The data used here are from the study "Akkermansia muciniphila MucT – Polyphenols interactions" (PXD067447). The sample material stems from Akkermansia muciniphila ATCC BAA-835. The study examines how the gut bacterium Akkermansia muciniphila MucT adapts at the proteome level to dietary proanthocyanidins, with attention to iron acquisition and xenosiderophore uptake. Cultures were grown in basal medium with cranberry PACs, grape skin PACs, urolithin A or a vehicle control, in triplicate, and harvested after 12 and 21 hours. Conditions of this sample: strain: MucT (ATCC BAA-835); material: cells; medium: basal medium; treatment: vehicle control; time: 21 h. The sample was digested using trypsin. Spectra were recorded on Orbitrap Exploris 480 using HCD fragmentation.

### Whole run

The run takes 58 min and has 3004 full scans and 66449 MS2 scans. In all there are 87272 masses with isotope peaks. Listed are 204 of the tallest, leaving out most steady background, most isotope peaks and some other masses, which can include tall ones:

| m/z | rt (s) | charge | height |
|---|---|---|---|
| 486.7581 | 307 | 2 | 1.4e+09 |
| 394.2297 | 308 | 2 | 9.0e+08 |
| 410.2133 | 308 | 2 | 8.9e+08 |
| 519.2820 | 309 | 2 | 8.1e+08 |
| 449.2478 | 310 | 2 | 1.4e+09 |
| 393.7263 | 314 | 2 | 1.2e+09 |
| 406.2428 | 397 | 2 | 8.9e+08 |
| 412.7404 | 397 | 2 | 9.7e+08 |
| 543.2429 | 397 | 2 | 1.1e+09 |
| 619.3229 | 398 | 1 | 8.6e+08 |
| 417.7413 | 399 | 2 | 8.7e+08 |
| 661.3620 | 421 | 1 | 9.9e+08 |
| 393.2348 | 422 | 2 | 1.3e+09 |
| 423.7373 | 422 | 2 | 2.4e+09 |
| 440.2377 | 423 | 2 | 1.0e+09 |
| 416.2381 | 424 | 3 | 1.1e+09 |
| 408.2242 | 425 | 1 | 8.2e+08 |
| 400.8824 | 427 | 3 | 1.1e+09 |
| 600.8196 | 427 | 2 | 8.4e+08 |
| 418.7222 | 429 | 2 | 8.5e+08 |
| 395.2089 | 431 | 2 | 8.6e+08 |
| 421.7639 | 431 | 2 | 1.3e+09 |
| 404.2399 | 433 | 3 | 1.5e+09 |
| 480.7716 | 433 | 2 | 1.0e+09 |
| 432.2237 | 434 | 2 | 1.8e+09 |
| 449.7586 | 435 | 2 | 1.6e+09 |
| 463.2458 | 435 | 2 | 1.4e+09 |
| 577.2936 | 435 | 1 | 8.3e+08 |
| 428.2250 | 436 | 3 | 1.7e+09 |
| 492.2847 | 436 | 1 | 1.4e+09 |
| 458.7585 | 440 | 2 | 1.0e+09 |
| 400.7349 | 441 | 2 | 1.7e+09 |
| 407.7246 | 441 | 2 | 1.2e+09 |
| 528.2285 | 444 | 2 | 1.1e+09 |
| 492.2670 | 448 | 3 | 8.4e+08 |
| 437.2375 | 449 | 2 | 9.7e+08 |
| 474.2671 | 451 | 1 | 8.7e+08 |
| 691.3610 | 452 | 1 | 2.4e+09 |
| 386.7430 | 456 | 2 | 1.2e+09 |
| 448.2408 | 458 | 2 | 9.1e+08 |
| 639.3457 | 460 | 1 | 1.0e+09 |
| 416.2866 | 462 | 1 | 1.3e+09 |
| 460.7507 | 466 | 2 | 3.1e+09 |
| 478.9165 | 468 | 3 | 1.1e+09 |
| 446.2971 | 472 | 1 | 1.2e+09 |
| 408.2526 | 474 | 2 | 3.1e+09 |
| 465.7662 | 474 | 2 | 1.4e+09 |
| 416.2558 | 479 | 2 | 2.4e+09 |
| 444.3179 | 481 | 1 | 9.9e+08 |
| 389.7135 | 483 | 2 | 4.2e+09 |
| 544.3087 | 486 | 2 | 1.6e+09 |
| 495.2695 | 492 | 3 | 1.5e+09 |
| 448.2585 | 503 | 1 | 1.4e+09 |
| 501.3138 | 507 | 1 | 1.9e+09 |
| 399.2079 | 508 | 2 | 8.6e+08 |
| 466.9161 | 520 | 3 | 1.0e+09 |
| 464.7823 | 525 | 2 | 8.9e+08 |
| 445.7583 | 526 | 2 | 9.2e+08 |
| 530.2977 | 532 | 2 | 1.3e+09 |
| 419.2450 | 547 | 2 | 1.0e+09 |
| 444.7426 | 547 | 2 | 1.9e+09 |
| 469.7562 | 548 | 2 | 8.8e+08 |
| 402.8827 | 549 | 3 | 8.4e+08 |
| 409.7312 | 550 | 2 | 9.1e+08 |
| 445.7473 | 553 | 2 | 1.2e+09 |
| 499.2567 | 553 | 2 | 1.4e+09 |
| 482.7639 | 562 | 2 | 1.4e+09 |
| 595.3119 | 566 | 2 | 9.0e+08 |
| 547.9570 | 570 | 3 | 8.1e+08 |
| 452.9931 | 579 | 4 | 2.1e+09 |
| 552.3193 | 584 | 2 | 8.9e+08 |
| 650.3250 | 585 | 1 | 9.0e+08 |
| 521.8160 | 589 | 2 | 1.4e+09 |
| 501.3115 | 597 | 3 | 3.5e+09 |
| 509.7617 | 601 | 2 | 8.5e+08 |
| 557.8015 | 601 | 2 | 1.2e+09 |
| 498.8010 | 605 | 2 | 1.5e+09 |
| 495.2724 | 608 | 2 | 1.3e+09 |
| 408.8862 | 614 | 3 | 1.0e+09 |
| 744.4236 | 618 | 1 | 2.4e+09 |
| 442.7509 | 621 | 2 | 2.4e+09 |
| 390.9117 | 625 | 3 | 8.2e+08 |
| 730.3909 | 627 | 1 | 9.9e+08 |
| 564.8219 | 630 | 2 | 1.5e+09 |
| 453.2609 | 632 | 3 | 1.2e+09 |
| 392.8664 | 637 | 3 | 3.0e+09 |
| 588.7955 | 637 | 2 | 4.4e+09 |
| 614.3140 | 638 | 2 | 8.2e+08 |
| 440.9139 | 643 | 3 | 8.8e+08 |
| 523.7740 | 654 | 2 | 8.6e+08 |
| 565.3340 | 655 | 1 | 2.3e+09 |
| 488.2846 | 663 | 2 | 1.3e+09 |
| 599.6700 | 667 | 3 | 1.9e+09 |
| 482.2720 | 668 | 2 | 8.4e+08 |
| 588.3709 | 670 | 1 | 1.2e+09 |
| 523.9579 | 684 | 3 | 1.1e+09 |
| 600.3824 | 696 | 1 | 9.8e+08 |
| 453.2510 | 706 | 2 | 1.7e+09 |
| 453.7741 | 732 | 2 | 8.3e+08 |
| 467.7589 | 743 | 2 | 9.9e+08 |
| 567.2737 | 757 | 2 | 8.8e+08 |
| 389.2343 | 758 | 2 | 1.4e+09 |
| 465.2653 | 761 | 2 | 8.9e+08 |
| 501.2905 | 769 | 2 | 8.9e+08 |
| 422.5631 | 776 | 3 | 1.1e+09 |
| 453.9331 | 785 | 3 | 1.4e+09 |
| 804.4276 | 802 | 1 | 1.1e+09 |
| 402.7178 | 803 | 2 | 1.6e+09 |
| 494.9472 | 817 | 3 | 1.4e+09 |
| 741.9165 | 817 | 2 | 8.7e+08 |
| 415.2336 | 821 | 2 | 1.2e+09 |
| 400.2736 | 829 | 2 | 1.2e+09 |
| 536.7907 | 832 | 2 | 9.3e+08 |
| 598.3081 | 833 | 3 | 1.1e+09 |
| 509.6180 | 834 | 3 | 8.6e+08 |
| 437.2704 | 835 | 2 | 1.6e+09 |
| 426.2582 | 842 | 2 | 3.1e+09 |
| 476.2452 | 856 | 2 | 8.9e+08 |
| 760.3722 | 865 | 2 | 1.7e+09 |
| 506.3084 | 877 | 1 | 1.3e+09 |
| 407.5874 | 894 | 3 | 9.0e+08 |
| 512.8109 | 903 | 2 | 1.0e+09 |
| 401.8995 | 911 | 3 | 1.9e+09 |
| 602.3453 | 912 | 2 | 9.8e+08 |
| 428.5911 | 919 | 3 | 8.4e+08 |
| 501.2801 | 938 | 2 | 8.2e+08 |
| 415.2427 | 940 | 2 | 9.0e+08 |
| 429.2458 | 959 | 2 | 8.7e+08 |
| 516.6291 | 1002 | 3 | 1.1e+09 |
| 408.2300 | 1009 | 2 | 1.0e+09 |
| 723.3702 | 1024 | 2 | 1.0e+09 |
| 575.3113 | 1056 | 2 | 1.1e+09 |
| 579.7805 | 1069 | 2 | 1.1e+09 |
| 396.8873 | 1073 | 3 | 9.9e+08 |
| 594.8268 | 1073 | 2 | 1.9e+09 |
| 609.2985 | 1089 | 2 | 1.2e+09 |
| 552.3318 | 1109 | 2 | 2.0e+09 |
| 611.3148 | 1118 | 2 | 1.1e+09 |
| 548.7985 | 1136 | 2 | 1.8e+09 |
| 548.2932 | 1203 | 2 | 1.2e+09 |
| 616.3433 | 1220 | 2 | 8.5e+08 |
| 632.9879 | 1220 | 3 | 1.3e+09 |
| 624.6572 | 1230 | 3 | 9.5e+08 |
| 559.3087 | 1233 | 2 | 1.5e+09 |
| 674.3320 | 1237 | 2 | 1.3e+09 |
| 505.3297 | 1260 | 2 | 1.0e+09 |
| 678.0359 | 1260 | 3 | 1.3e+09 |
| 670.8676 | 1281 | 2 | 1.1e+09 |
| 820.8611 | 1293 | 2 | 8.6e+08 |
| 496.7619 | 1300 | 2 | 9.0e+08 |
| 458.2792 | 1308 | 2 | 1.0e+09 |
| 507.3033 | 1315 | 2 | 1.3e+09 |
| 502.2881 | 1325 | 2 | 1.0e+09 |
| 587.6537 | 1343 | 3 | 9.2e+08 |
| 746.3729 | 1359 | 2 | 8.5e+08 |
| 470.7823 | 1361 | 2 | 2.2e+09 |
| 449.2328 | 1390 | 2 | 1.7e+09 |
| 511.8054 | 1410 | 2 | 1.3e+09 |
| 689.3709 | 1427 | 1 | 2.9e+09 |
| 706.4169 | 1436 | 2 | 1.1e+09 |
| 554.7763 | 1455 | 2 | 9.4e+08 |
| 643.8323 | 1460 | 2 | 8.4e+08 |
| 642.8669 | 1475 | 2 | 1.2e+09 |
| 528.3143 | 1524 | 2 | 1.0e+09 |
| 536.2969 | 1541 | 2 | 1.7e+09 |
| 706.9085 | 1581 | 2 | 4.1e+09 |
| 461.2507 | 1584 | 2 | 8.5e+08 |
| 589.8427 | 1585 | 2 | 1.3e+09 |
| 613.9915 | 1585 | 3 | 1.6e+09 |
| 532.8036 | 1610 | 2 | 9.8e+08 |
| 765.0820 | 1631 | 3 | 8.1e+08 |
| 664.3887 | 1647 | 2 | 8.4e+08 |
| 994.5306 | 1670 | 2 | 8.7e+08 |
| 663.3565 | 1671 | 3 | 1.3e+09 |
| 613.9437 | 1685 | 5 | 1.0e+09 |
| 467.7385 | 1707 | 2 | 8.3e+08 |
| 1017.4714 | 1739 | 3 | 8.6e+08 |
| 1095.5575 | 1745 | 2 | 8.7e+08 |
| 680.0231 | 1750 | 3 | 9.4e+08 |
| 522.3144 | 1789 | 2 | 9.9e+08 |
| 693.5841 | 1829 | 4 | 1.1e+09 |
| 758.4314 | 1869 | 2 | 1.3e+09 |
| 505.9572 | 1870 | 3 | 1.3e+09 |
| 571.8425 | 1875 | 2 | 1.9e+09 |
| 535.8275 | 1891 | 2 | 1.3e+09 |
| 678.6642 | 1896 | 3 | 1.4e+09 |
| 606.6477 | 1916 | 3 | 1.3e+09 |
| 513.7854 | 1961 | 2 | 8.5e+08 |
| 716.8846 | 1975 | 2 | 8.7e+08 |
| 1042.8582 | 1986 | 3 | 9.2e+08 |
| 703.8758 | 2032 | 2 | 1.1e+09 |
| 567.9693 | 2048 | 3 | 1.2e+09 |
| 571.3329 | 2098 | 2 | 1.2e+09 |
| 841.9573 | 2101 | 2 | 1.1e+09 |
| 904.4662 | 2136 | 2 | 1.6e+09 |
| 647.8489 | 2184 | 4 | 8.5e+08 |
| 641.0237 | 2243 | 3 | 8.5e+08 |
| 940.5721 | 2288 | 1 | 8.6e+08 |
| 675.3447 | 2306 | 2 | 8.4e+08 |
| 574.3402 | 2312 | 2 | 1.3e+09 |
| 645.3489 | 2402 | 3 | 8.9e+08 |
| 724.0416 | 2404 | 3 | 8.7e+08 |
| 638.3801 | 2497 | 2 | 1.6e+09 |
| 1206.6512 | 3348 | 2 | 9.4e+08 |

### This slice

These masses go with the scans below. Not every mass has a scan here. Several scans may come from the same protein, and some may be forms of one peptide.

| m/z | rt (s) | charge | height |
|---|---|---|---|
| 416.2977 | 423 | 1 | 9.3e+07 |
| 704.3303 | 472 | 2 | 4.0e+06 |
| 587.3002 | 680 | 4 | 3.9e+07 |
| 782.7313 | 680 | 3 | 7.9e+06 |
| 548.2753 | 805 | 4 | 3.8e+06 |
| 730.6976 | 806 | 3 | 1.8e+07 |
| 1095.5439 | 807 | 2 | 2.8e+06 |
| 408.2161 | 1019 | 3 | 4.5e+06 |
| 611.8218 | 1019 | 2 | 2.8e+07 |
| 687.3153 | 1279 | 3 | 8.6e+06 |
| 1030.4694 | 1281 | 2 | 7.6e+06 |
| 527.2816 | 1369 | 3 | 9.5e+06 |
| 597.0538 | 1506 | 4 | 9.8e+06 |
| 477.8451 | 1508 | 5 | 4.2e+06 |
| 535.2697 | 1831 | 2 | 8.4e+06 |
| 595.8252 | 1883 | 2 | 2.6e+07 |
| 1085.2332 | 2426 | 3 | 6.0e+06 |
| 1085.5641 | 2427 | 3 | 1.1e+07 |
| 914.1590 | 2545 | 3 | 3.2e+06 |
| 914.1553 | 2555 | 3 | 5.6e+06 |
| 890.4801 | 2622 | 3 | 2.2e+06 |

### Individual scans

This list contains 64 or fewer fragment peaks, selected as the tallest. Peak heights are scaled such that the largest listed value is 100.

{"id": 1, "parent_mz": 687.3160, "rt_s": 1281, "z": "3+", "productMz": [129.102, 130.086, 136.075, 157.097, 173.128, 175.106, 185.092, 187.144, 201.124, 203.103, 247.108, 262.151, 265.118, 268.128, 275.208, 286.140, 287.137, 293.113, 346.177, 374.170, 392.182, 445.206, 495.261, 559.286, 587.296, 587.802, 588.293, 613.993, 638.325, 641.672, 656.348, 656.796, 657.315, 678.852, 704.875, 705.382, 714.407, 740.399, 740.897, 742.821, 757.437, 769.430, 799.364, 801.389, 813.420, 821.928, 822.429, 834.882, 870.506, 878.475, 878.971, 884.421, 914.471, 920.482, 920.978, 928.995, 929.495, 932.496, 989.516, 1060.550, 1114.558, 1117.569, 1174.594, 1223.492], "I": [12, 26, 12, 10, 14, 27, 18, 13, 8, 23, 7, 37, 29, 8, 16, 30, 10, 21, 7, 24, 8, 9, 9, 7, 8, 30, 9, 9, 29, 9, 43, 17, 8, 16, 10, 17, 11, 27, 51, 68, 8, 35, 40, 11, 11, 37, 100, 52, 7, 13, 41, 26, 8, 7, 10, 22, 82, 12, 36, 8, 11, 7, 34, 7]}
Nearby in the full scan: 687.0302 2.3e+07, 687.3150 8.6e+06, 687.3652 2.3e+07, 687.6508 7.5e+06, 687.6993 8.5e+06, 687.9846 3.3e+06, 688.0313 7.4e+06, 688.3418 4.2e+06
Putative IDs:
1. EYVALGDNSTRENSFDSR (90%)
Protein: Signal peptidase I (Amuc_1465, B2UL14)
Fragment matches:
immonium Y: 136.075
y2: 262.151
a2: 265.118
int(LGD): 286.140
b2: 293.113
b3-H2O: 374.170
b3: 392.182
b4-H2O: 445.206
y11++: 656.796
y13++: 742.821
y14++: 799.364
y15++: 834.882
y16++: 884.421

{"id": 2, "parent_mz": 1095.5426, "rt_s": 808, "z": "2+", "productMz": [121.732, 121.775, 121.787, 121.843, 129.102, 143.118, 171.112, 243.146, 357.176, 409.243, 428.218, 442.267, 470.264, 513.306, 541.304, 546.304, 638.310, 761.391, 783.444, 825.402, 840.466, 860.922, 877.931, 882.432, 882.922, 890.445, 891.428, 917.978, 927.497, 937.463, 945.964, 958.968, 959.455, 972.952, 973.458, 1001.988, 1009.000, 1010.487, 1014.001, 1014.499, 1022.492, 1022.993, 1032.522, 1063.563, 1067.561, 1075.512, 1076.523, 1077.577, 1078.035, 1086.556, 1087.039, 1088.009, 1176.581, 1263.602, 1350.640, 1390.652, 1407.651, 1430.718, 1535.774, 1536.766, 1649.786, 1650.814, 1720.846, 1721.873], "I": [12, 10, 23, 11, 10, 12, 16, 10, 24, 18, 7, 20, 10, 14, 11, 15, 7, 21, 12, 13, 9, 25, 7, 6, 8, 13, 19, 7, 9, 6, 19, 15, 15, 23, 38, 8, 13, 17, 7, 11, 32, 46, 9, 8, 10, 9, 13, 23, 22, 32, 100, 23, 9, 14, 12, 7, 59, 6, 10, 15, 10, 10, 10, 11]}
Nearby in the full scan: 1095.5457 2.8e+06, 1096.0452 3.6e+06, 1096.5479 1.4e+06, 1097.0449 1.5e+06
Putative IDs:
1. GIEGIANKGSSTGQEGGTHYVK (99%)
Protein: Signal peptidase I (Amuc_1465, B2UL14)
Fragment matches:
y1-H2O: 129.102
a2: 143.118
b2: 171.112
int(NK): 243.146
b4: 357.176
y3: 409.243
a5: 442.267
b5: 470.264
a6: 513.306
b6: 541.304
y4: 546.304
b7-NH3: 638.310
y7: 761.391
b8: 783.444
y16++: 825.402
b9: 840.466
y17++: 860.922
b19-H2O++: 882.432
b19-NH3++: 882.922
y8: 890.445
b19++: 891.428
b10: 927.497
y19-NH3++: 937.463
y19++: 945.964
b20++: 972.952
b20++ M+1: 973.458
y20-NH3++: 1001.988
y20++: 1010.487
b21++: 1022.492
b21++ M+1: 1022.993
y10: 1075.512
p-H2O++: 1086.556
p-NH3++: 1087.039
y11: 1176.581
y12: 1263.602
y13: 1350.640
y14: 1407.651
y15: 1535.774
y15 M+1: 1536.766
y16: 1649.786
y17: 1720.846

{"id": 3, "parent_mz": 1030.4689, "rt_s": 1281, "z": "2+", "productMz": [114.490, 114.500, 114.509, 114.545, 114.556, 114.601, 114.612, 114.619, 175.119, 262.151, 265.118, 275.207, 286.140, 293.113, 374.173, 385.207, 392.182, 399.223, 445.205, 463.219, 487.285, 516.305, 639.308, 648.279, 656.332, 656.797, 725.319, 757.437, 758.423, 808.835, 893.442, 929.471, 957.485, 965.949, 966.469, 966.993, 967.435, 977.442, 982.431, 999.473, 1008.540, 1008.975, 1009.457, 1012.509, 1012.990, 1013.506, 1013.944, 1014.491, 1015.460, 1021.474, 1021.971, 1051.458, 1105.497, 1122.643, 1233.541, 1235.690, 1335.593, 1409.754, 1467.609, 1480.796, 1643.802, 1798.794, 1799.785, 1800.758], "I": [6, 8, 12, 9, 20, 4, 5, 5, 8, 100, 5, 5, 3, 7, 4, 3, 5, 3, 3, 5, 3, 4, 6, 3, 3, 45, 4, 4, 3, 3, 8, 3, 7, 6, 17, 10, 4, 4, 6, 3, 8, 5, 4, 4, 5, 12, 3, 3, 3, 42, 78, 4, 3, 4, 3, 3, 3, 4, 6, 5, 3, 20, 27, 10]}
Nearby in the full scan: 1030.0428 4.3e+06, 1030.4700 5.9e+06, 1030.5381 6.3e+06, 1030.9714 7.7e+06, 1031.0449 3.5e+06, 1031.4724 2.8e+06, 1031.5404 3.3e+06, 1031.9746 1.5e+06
Same neutral mass as scan 1, at another charge and at about the same time. The peaks in common include scan 1's b2, b3, y2 and y11++.
Putative IDs:
1. EYVALGDNSTRENSFDSR (90%)
Protein: Signal peptidase I (Amuc_1465, B2UL14)
Fragment matches:
y1: 175.119
y2: 262.151
a2: 265.118
int(LGD): 286.140
b2: 293.113
b3-H2O: 374.173
b3: 392.182
b4-H2O: 445.205
b4: 463.219
y11-NH3++: 648.279
y11++: 656.797
y6: 725.319
y17++: 965.949
y13-NH3: 1467.609
b16: 1798.794
b16 M+1: 1799.785

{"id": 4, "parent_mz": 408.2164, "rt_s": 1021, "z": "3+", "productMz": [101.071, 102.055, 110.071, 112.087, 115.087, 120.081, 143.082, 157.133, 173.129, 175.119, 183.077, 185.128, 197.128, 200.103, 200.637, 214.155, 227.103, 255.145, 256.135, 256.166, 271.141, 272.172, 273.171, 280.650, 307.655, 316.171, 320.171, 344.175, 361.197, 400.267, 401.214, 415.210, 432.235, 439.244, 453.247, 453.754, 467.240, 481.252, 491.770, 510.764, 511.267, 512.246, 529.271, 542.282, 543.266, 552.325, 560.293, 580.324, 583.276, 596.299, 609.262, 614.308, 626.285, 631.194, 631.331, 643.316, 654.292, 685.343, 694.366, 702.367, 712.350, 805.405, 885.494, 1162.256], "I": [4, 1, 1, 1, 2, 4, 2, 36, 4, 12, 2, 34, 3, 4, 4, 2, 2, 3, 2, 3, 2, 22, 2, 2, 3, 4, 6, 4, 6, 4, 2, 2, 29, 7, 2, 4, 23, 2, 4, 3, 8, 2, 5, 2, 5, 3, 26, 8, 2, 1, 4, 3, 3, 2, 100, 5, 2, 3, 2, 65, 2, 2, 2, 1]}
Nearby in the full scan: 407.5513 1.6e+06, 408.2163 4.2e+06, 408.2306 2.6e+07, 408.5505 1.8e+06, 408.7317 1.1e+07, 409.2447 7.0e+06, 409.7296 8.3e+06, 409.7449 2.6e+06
Putative IDs:
1. RYFLNQEPR (99%)
Protein: Signal peptidase I (Amuc_1465, B2UL14)
Fragment matches:
immonium Q: 101.071
immonium E: 102.055
immonium R-NH3: 112.087
immonium F: 120.081
y1: 175.119
y2-NH3: 255.145
y4-H2O++: 256.135
y2: 272.172
b2: 320.171
y3: 401.214
a3: 439.244
b3: 467.240
y4-H2O: 511.267
y4-NH3: 512.246
y4: 529.271
a4: 552.325
b4: 580.324
y5-NH3: 626.285
y5: 643.316
b5: 694.366
b6-NH3: 805.405
Probable second peptide in the scan: LAAQAWR, 2+, precursor 408.23. Ions: b2 185.128, b3 256.166, y2 361.197, y3 432.235, y4 560.293, y5 631.331, y6 702.367

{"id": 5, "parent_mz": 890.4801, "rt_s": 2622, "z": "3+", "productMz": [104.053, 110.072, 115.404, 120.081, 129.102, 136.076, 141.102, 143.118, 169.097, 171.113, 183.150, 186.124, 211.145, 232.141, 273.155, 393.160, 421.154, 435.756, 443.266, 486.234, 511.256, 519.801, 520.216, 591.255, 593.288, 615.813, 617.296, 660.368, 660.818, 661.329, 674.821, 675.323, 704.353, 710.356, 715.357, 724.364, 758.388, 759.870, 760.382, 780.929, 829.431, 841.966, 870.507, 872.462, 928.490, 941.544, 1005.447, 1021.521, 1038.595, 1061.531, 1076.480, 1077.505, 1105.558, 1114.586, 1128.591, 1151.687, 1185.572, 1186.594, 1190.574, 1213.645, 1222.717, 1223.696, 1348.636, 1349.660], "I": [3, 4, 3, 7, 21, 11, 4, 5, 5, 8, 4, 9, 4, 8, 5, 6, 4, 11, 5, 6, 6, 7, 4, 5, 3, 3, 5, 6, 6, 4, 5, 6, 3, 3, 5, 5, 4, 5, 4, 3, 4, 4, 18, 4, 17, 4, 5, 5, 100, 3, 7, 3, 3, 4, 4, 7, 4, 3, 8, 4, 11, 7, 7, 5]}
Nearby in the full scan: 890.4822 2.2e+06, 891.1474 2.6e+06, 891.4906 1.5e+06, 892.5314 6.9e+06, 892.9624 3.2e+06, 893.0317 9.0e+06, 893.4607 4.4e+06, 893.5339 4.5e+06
Putative IDs:
1. VASGKPPYQPCGYVALPAPLSLLDGR (90%)
Protein: Signal peptidase I (Amuc_1465, B2UL14)
Fragment matches:
immonium Y: 136.076
int(PA-CO): 141.102
a2: 143.118
int(PA): 169.097
b2: 171.113
int(LP-CO): 183.150
int(GK): 186.124
int(LP): 211.145
y2: 232.141
int(SGK): 273.155
int(PCGY): 421.154
y8++: 435.756
b5: 443.266
int(PPYQ): 486.234
y10++: 519.801
b12++: 593.288
y6: 660.368
b13++: 674.821
b13++ M+1: 675.323
b14-H2O++: 715.357
b14++: 724.364
b15++: 759.870
y8: 870.507
b9: 928.490
y9: 941.544
y10: 1038.595
y11: 1151.687
b12: 1185.572
y12: 1222.717
b13: 1348.636

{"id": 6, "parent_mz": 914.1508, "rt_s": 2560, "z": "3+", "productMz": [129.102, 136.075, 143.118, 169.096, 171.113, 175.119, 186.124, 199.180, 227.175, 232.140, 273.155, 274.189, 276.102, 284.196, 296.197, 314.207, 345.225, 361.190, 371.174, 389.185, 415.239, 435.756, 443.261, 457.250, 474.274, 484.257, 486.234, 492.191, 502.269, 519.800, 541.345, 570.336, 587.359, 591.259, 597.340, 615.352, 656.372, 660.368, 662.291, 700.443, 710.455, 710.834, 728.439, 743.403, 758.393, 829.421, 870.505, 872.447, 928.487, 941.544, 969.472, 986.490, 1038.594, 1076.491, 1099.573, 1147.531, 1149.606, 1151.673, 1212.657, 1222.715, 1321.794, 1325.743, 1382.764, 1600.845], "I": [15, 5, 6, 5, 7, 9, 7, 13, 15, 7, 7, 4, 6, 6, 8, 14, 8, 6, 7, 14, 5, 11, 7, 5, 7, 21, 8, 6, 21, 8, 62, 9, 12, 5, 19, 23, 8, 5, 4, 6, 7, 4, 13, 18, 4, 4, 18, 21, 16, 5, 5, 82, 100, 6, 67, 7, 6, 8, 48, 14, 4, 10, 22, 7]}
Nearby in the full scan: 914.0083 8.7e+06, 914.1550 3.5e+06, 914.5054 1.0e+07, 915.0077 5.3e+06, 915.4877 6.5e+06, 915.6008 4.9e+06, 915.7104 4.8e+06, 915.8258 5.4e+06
Putative IDs:
1. VASGKPPYQPC(+71.04)GYVALPAPLSLLDGR (35%)
2. none of these (65%)
Protein: Signal peptidase I (Amuc_1465, B2UL14), if the peptide is right
Fragment matches:
immonium Y: 136.075
a2: 143.118
b2: 171.113
y1: 175.119
y2: 232.140
int(SGK): 273.155
int(VAL): 284.196
int(LSL-H2O): 296.197
int(LSL): 314.207
int(PYQ): 389.185
y8++: 435.756
b5: 443.261
int(PPYQ): 486.234
int(PC(+71.04)GY): 492.191
y10++: 519.800
int(PC(+71.04)GYV): 591.259
y6: 660.368
y8: 870.505
b9: 928.487
y9: 941.544
y10: 1038.594
y21++: 1149.606
y11: 1151.673
y12: 1222.715
y13: 1321.794

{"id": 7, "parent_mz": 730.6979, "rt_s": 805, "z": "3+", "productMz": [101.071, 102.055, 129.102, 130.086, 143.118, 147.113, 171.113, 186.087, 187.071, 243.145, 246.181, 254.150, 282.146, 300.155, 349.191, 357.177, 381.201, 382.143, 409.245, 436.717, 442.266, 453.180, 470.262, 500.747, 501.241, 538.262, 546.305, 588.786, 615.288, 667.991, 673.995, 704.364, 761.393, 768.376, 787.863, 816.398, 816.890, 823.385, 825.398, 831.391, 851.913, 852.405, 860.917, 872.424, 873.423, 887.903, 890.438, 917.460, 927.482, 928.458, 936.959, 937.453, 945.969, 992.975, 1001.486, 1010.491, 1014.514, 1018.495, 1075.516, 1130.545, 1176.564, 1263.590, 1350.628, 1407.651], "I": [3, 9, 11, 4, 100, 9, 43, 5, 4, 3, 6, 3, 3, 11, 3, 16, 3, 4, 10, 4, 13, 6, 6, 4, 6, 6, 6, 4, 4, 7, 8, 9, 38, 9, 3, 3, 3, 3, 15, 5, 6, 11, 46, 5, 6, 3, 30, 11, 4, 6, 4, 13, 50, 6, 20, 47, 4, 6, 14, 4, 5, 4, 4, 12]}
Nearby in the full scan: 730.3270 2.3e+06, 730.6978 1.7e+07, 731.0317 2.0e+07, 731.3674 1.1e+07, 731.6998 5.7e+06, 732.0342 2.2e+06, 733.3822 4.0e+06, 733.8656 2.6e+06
The same neutral mass as scan 2, in a different charge state and at about the same time. The peaks in common include scan 2's y11, y12, y13, y14, y16++, y17++, y19++ and y20++.
Putative IDs:
1. GIEGIANKGSSTGQEGGTHYVK (99%)
Protein: Signal peptidase I (Amuc_1465, B2UL14)
Fragment matches:
immonium Q: 101.071
immonium E: 102.055
y1-H2O: 129.102
y1-NH3: 130.086
a2: 143.118
y1: 147.113
b2: 171.113
int(AN): 186.087
int(EG): 187.071
int(NK): 243.145
y2: 246.181
b3-H2O: 282.146
b3: 300.155
b4: 357.177
y7++: 381.201
y3: 409.245
y8-H2O++: 436.717
a5: 442.266
b5: 470.262
y9-H2O++: 500.747
y9-NH3++: 501.241
y10++: 538.262
y4: 546.305
y11++: 588.786
y20+++: 673.995
y7: 761.393
y15++: 768.376
y16-H2O++: 816.398
y16-NH3++: 816.890
y16++: 825.398
y17-H2O++: 851.913
y17-NH3++: 852.405
y17++: 860.917
y8-H2O: 872.424
y8: 890.438
y18++: 917.460
b10: 927.482
y19-H2O++: 936.959
y19-NH3++: 937.453
y19++: 945.969
y20++: 1010.491
b11: 1014.514
y9: 1018.495
y10: 1075.516
y11: 1176.564
y12: 1263.590
y13: 1350.628
y14: 1407.651

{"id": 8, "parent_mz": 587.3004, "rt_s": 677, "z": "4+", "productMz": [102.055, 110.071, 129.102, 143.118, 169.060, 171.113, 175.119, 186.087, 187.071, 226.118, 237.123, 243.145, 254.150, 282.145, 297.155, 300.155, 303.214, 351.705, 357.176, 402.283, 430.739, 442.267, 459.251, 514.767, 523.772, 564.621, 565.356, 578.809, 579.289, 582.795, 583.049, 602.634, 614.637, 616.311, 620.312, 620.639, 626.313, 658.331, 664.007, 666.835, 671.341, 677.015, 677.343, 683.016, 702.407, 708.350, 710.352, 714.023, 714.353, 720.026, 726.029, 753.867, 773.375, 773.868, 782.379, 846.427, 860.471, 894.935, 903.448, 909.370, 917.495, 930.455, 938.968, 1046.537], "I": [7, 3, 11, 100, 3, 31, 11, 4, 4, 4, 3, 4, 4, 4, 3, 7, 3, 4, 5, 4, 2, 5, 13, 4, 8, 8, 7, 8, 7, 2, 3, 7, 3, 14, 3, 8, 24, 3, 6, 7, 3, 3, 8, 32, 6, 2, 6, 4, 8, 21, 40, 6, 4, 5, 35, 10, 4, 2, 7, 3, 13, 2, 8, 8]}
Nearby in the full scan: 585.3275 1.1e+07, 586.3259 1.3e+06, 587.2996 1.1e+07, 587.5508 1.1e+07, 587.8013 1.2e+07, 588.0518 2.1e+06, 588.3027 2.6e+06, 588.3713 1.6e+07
Relative to scan 7, this peptide measures about 156.10 Da heavier. Shared peaks include that scan's b2, b3 and b4. Shifted by that mass, divided by the ion's charge: that scan's y1 to 303.214 (y2 here), y2 to 402.283 (y3 here), y4 to 702.407 (y5 here), y7 to 917.495 (y8 here), y7++ to 459.251 (y8++ here).
Putative IDs:
1. GIEGIANKGSSTGQEGGTHYVKR (99%)
Protein: Signal peptidase I (Amuc_1465, B2UL14)
Fragment matches:
immonium E: 102.055
immonium H: 110.071
a2: 143.118
int(EG-H2O): 169.060
b2: 171.113
y1: 175.119
int(AN): 186.087
int(EG): 187.071
int(NK): 243.145
b3-H2O: 282.145
b3: 300.155
y2: 303.214
y5++: 351.705
b4: 357.176
y3: 402.283
y7++: 430.739
y8++: 459.251
y9-H2O++: 514.767
y9++: 523.772
y16+++: 564.621
y10-NH3++: 579.289
p-H2O++++: 582.795
p-NH3++++: 583.049
y17+++: 602.634
y11++: 616.311
y18+++: 626.313
y19+++: 664.007
y12++: 666.835
y20+++: 683.016
y5: 702.407
y13++: 710.352
y21+++: 726.029
y14++: 753.867
y15-H2O++: 773.375
y15-NH3++: 773.868
y15++: 782.379
y16++: 846.427
y7: 860.471
y17-NH3++: 894.935
y17++: 903.448
y8: 917.495
y18-NH3++: 930.455
y18++: 938.968
y9: 1046.537

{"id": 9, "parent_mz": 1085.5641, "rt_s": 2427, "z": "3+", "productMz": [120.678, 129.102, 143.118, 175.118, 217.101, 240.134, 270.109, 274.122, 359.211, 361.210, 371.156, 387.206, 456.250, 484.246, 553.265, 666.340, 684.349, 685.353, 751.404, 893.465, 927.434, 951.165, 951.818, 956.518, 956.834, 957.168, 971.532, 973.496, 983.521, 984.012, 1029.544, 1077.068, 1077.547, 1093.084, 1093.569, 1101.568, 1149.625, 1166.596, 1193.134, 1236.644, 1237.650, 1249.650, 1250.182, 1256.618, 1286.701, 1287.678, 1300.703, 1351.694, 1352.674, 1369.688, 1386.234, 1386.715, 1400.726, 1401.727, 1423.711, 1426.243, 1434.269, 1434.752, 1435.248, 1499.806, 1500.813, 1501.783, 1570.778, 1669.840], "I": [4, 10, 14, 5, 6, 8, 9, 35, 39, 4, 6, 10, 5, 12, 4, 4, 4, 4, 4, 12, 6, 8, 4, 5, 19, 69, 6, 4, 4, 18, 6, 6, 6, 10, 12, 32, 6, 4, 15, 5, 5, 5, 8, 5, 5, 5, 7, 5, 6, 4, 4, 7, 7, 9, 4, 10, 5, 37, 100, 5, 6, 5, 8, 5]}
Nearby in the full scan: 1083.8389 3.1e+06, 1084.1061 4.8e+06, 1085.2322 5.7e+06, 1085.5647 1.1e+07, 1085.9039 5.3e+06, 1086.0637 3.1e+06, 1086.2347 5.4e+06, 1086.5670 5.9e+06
Putative IDs:
1. LCGIPGDTLSIQDSQLIVN(+0.98)GKPATEWTIQR (55%)
2. LCGIPGDTLSIQDSQ(+0.98)LIVNGKPATEWTIQR (20%)
3. none of these (25%)
The peaks do not settle the modification site.
Protein: Signal peptidase I (Amuc_1465, B2UL14), if the peptide is right
Fragment matches (top candidate):
y1: 175.118
b2: 217.101
int(PGD): 270.109
b3: 274.122
a4: 359.211
int(PGDT): 371.156
b4: 387.206
int(PGDTL): 484.246
y17++: 971.532
b21++: 1077.547
y19++: 1093.084
y9: 1101.568
y20++: 1149.625
y21++: 1193.134
y22++: 1249.650
y11: 1286.701
b26++: 1369.688
y25++: 1386.234
y12: 1401.727
y26-NH3++: 1426.243
y26++: 1434.752
y26++ M+1: 1435.248
y13: 1500.813

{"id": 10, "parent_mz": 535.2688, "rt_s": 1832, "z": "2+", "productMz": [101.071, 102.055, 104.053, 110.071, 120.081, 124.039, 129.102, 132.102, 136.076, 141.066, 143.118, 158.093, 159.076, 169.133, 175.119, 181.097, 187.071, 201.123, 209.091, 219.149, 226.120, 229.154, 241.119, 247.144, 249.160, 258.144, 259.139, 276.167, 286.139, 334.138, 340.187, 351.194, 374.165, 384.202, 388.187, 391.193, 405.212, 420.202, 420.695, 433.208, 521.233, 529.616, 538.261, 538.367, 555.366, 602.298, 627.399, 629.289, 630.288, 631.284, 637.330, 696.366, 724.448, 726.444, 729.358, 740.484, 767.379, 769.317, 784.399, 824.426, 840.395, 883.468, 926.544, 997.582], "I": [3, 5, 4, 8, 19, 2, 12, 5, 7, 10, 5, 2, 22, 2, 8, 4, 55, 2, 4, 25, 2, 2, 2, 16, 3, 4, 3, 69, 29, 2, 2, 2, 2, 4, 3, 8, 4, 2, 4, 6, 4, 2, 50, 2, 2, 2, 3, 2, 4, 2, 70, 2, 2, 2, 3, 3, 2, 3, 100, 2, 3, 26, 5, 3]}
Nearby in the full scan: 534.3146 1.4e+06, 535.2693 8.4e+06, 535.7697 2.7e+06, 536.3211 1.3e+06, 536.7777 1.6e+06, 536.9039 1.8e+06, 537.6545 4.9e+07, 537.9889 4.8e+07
Putative IDs:
1. GEVFVFDTR (99%)
Protein: Signal peptidase I (Amuc_1465, B2UL14)
Fragment matches:
immonium E: 102.055
immonium F: 120.081
y1-NH3: 158.093
a2: 159.076
y1: 175.119
b2: 187.071
int(VF-CO): 219.149
int(VF): 247.144
a3: 258.144
y2-NH3: 259.139
y2: 276.167
b3: 286.139
y3-NH3: 374.165
y3: 391.193
a4: 405.212
b4: 433.208
y4-NH3: 521.233
y4: 538.261
y5: 637.330
y6: 784.399
y7: 883.468

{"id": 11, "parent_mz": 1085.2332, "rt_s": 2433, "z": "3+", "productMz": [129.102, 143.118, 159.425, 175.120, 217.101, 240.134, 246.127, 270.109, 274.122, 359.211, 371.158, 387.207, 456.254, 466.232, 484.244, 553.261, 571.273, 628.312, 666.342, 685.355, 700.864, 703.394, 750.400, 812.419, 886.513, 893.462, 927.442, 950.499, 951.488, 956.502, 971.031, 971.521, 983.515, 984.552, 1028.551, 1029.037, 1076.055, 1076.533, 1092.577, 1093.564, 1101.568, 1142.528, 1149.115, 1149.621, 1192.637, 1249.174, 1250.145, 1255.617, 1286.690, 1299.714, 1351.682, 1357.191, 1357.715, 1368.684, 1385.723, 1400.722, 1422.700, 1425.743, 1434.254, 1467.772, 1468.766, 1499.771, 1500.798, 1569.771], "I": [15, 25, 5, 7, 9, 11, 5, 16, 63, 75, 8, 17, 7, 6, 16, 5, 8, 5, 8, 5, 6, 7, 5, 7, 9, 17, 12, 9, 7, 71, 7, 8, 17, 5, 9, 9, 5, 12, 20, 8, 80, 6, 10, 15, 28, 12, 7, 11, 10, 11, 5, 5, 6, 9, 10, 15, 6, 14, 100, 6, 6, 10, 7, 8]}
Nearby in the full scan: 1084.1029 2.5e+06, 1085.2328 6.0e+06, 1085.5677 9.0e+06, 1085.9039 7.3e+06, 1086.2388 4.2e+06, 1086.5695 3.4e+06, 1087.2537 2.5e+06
Putative IDs:
1. LCGIPGDTLSIQDSQLIVNGKPATEWTIQR (99%)
Protein: Signal peptidase I (Amuc_1465, B2UL14)
Fragment matches:
y1: 175.120
b2: 217.101
a3: 246.127
int(PGD): 270.109
b3: 274.122
a4: 359.211
int(PGDT): 371.158
b4: 387.207
int(PGDTL): 484.244
int(PGDTLS): 571.273
y12++: 700.864
y5: 703.394
y13++: 750.400
y17++: 971.031
y18++: 1028.551
y19++: 1092.577
y9: 1101.568
y20++: 1149.115
y20++ M+1: 1149.621
y21++: 1192.637
y22++: 1249.174
y11: 1286.690
y23++: 1299.714
y24++: 1357.191
y25++: 1385.723
y12: 1400.722
y26-NH3++: 1425.743
y26++: 1434.254
b28-NH3++: 1467.772
y13: 1499.771

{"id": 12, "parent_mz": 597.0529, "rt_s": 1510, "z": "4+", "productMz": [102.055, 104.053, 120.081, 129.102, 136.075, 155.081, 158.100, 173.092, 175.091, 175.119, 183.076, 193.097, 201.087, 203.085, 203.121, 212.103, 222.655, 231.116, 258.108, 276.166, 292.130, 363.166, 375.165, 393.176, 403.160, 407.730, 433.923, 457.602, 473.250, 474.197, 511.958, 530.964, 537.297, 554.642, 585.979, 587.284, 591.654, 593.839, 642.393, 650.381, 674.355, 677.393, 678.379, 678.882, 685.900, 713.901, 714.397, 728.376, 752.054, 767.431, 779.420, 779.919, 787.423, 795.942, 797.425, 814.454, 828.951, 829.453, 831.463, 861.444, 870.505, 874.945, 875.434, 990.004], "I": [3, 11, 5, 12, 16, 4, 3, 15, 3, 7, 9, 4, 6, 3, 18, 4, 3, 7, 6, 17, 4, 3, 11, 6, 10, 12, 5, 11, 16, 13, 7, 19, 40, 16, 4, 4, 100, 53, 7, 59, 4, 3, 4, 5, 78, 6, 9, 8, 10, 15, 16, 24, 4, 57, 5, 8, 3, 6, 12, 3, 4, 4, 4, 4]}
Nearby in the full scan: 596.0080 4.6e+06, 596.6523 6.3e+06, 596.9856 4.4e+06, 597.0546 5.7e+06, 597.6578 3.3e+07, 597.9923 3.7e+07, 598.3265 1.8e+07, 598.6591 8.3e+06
Putative IDs:
1. MAYHFRKPERGEVFVFDTR (90%)
Protein: Signal peptidase I (Amuc_1465, B2UL14)
Fragment matches:
immonium E: 102.055
immonium M: 104.053
immonium F: 120.081
immonium Y: 136.075
a2: 175.091
y1: 175.119
b2: 203.085
y2: 276.166
y17+++: 728.376
y18+++: 752.054
b14++: 874.945

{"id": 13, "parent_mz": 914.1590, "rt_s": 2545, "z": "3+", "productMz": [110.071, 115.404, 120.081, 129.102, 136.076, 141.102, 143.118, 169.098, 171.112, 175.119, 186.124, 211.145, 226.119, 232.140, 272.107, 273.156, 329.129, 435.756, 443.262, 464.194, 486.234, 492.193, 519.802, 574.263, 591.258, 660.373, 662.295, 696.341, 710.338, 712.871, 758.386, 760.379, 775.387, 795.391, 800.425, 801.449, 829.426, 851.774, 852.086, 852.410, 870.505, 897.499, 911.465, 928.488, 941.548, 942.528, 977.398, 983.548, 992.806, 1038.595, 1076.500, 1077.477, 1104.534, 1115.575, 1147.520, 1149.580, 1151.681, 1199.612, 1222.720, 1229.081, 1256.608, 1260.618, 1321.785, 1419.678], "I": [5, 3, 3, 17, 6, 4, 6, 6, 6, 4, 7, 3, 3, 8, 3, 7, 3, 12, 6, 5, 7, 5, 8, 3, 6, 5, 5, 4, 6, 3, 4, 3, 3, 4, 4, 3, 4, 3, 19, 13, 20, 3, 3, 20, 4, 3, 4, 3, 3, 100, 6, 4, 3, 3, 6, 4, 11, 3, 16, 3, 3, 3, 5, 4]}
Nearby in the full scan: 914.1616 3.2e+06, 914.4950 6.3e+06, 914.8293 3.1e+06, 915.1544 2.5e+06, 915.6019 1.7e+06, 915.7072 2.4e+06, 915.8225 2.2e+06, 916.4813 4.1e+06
Relative to scan 5, this peptide measures about 71.04 Da heavier. Recurring here: that scan's y6, y8, y8++, y9, y10, y10++, y11 and y12. Moved by the same mass, divided by the ion's charge: that scan's b12 to 1256.608, b13 to 1419.678, b13++ to 710.338, b15++ to 795.391.
Putative IDs:
1. VASGKPPYQPC(+71.04)GYVALPAPLSLLDGR (70%)
2. none of these (30%)
Protein: Signal peptidase I (Amuc_1465, B2UL14), if the peptide is right
Fragment matches:
immonium Y: 136.076
int(PA-CO): 141.102
a2: 143.118
int(PA): 169.098
b2: 171.112
y1: 175.119
int(GK): 186.124
int(LP): 211.145
int(QP): 226.119
y2: 232.140
int(PC(+71.04)): 272.107
int(SGK): 273.156
int(PC(+71.04)G): 329.129
y8++: 435.756
b5: 443.262
int(PPYQ): 486.234
int(PC(+71.04)GY): 492.193
y10++: 519.802
int(PC(+71.04)GYV): 591.258
y6: 660.373
int(PC(+71.04)GYVA): 662.295
b13++: 710.338
b15++: 795.391
b8: 800.425
y8: 870.505
b9-NH3: 911.465
b9: 928.488
y9: 941.548
y10: 1038.595
y11: 1151.681
y12: 1222.720
b12: 1256.608
y13: 1321.785
b13: 1419.678

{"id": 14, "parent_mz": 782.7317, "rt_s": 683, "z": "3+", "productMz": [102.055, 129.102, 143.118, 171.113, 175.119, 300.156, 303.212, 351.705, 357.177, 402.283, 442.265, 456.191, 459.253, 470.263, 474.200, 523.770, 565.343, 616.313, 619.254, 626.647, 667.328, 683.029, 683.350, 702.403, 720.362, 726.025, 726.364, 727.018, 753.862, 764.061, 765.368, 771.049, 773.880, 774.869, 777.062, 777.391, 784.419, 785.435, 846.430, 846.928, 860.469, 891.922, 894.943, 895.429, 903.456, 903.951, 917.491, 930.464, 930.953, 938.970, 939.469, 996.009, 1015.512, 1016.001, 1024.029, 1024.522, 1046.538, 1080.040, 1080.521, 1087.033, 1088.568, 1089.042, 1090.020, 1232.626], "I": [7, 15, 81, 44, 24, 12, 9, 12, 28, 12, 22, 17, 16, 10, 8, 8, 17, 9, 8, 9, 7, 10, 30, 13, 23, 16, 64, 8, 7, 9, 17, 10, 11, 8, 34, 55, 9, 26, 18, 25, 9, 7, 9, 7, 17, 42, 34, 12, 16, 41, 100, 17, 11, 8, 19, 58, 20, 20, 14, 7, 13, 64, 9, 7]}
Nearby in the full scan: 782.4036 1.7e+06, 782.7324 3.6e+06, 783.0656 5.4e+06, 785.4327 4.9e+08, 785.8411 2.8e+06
The same neutral mass as scan 8, at another charge and at about the same time. Shared peaks include scan 8's y9, y9++, y11++, y14++, y16++, y17++, y18++ and y21+++.
Putative IDs:
1. GIEGIANKGSSTGQEGGTHYVKR (99%)
Protein: Signal peptidase I (Amuc_1465, B2UL14)
Fragment matches:
immonium E: 102.055
a2: 143.118
b2: 171.113
y1: 175.119
b3: 300.156
y2: 303.212
y5++: 351.705
b4: 357.177
y3: 402.283
a5: 442.265
y8++: 459.253
b5: 470.263
y9++: 523.770
y4: 565.343
y11++: 616.313
y5: 702.403
y21+++: 726.025
y14++: 753.862
y15-NH3++: 773.880
p-NH3+++: 777.062
p-NH3+++ M+1: 777.391
y6-H2O: 785.435
y16++: 846.430
y16++ M+1: 846.928
y7: 860.469
y17-NH3++: 894.943
y17++: 903.456
y8: 917.491
y18-NH3++: 930.464
y18++: 938.970
y20-NH3++: 1015.512
y20++: 1024.029
y9: 1046.538
y21-NH3++: 1080.040

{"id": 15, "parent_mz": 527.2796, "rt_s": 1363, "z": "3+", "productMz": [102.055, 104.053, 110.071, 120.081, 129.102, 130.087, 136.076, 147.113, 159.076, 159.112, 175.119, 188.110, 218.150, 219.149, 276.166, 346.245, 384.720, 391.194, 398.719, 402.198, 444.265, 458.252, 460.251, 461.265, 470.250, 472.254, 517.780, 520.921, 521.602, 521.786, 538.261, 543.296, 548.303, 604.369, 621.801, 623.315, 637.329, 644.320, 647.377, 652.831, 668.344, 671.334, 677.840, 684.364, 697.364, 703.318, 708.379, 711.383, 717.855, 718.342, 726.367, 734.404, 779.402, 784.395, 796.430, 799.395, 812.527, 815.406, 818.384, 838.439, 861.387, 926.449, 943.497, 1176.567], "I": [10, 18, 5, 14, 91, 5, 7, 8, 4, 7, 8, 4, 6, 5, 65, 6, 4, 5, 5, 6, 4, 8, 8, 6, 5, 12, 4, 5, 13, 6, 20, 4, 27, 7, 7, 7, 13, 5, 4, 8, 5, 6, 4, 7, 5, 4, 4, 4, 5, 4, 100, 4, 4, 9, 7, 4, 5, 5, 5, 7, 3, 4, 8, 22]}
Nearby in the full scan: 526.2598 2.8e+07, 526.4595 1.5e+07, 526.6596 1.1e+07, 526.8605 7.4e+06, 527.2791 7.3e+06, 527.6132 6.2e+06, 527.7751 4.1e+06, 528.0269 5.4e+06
Against scan 10, this peptide measures about 510.29 Da heavier. The peaks in common include scan 10's y1, y2, y3, y4, y5 and y6. Moved by the same mass: scan 10's b2 to 697.364 (b6 here), b3 to 796.430 (b7 here), b4 to 943.497 (b8 here).
Putative IDs:
1. KPERGEVFVFDTR (99%)
Protein: Signal peptidase I (Amuc_1465, B2UL14)
Fragment matches:
immonium E: 102.055
immonium F: 120.081
y1: 175.119
y2: 276.166
y3: 391.194
b7++: 398.719
b8++: 472.254
p-NH3+++: 521.602
b9++: 521.786
y4: 538.261
y5: 637.329
b11-NH3++: 644.320
b11++: 652.831
y11++: 677.840
b6: 697.364
y12-NH3++: 717.855
y12++: 726.367
b7-NH3: 779.402
y6: 784.395
b7: 796.430
b8: 943.497

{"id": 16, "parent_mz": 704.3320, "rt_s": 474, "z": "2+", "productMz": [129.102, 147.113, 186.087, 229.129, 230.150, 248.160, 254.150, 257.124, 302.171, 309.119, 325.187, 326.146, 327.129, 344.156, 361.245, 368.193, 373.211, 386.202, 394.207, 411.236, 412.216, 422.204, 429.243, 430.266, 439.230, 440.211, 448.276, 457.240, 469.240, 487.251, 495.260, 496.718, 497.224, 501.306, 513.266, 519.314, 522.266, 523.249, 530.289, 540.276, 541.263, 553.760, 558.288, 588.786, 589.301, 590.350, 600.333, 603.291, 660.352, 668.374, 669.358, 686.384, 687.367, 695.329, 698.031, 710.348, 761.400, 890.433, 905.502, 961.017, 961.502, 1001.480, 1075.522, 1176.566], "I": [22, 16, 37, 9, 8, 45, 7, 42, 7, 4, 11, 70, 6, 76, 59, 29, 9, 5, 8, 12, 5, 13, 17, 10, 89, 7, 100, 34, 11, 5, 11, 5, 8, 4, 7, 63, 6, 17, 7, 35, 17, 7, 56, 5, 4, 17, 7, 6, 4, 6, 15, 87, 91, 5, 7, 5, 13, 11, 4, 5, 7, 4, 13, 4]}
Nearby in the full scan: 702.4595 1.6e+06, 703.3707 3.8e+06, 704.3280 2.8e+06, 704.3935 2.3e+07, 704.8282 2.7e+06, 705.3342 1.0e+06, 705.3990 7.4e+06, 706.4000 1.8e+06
Compared with scan 2, the neutral mass is about 782.42 Da lighter. Recurring here: that scan's y7, y8, y10 and y11.
Putative IDs:
1. GSSTGQEGGTHYVK (90%)
Protein: Signal peptidase I (Amuc_1465, B2UL14)
Fragment matches:
y1-H2O: 129.102
y1: 147.113
y11++: 588.786
p-H2O++: 695.329
y7: 761.400
y8: 890.433
y9-NH3: 1001.480
y10: 1075.522
y11: 1176.566

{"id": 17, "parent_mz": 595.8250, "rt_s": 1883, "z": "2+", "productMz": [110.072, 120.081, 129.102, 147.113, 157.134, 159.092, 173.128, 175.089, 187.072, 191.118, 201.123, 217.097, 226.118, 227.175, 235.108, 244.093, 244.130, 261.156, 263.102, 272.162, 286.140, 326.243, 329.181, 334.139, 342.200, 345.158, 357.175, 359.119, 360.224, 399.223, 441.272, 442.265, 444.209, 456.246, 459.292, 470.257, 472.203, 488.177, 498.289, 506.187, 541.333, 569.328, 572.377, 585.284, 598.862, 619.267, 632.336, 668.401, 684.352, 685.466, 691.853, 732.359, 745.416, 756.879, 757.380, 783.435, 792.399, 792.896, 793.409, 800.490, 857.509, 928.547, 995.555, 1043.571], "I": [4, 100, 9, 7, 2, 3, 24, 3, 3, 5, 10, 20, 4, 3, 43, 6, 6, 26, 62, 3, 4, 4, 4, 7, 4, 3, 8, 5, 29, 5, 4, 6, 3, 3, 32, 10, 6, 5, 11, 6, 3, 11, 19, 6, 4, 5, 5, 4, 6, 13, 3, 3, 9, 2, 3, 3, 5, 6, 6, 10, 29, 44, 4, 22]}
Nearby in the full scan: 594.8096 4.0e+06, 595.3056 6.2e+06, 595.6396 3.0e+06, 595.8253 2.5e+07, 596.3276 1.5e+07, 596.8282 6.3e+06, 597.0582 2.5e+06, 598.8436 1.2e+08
Putative IDs:
1. FDAGDLIVVNK (99%)
Protein: Signal peptidase I (Amuc_1465, B2UL14)
Fragment matches:
immonium F: 120.081
y1-H2O: 129.102
y1: 147.113
int(DA): 187.072
int(LI): 227.175
a2: 235.108
int(DAG): 244.093
y2-NH3: 244.130
y2: 261.156
b2: 263.102
int(GDL): 286.140
int(LIV): 326.243
b3: 334.139
int(DLI): 342.200
int(AGDL): 357.175
int(DAGD): 359.119
y3: 360.224
int(GDLI): 399.223
int(DLIV): 441.272
y4-NH3: 442.265
y4: 459.292
b5-H2O: 488.177
b5: 506.187
y5: 572.377
b6: 619.267
y6: 685.466
b7: 732.359
y7: 800.490
y8: 857.509
y9: 928.547
y10: 1043.571

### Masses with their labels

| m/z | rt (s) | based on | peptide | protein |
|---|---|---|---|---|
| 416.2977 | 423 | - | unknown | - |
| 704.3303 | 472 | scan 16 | GSSTGQEGGTHYVK | Signal peptidase I (B2UL14) |
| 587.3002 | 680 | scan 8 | GIEGIANKGSSTGQEGGTHYVKR | Signal peptidase I (B2UL14) |
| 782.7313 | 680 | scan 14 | GIEGIANKGSSTGQEGGTHYVKR | Signal peptidase I (B2UL14) |
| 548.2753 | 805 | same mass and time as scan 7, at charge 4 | GIEGIANKGSSTGQEGGTHYVK | Signal peptidase I (B2UL14) |
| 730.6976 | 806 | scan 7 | GIEGIANKGSSTGQEGGTHYVK | Signal peptidase I (B2UL14) |
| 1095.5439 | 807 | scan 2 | GIEGIANKGSSTGQEGGTHYVK | Signal peptidase I (B2UL14) |
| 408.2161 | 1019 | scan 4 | RYFLNQEPR | Signal peptidase I (B2UL14) |
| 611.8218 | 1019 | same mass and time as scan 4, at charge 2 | RYFLNQEPR | Signal peptidase I (B2UL14) |
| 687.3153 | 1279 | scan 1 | EYVALGDNSTRENSFDSR | Signal peptidase I (B2UL14) |
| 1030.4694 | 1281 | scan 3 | EYVALGDNSTRENSFDSR | Signal peptidase I (B2UL14) |
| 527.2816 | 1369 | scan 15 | KPERGEVFVFDTR | Signal peptidase I (B2UL14) |
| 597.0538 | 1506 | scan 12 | MAYHFRKPERGEVFVFDTR | Signal peptidase I (B2UL14) |
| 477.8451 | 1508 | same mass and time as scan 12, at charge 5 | MAYHFRKPERGEVFVFDTR | Signal peptidase I (B2UL14) |
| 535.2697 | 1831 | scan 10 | GEVFVFDTR | Signal peptidase I (B2UL14) |
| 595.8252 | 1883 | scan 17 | FDAGDLIVVNK | Signal peptidase I (B2UL14) |
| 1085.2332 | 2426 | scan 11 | LCGIPGDTLSIQDSQLIVNGKPATEWTIQR | Signal peptidase I (B2UL14) |
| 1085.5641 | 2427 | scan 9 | LCGIPGDTLSIQDSQLIVN(+0.98)GKPATEWTIQR (uncertain) | Signal peptidase I (B2UL14), if the peptide is right |
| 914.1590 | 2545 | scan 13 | VASGKPPYQPC(+71.04)GYVALPAPLSLLDGR (uncertain) | Signal peptidase I (B2UL14), if the peptide is right |
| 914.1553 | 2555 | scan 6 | VASGKPPYQPC(+71.04)GYVALPAPLSLLDGR (only a guess) | Signal peptidase I (B2UL14), if the peptide is right |
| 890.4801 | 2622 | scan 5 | VASGKPPYQPCGYVALPAPLSLLDGR | Signal peptidase I (B2UL14) |

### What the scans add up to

- Scans 1, 2, 3, 4, 5, 7, 8, 10, 11, 12, 14, 15, 16 and 17: 11 peptides of Signal peptidase I (Amuc_1465, B2UL14). These scans cover residues 224-232, 255-363 and 385-402 of its 431 residues. Scans 6, 9 and 13 may belong here too.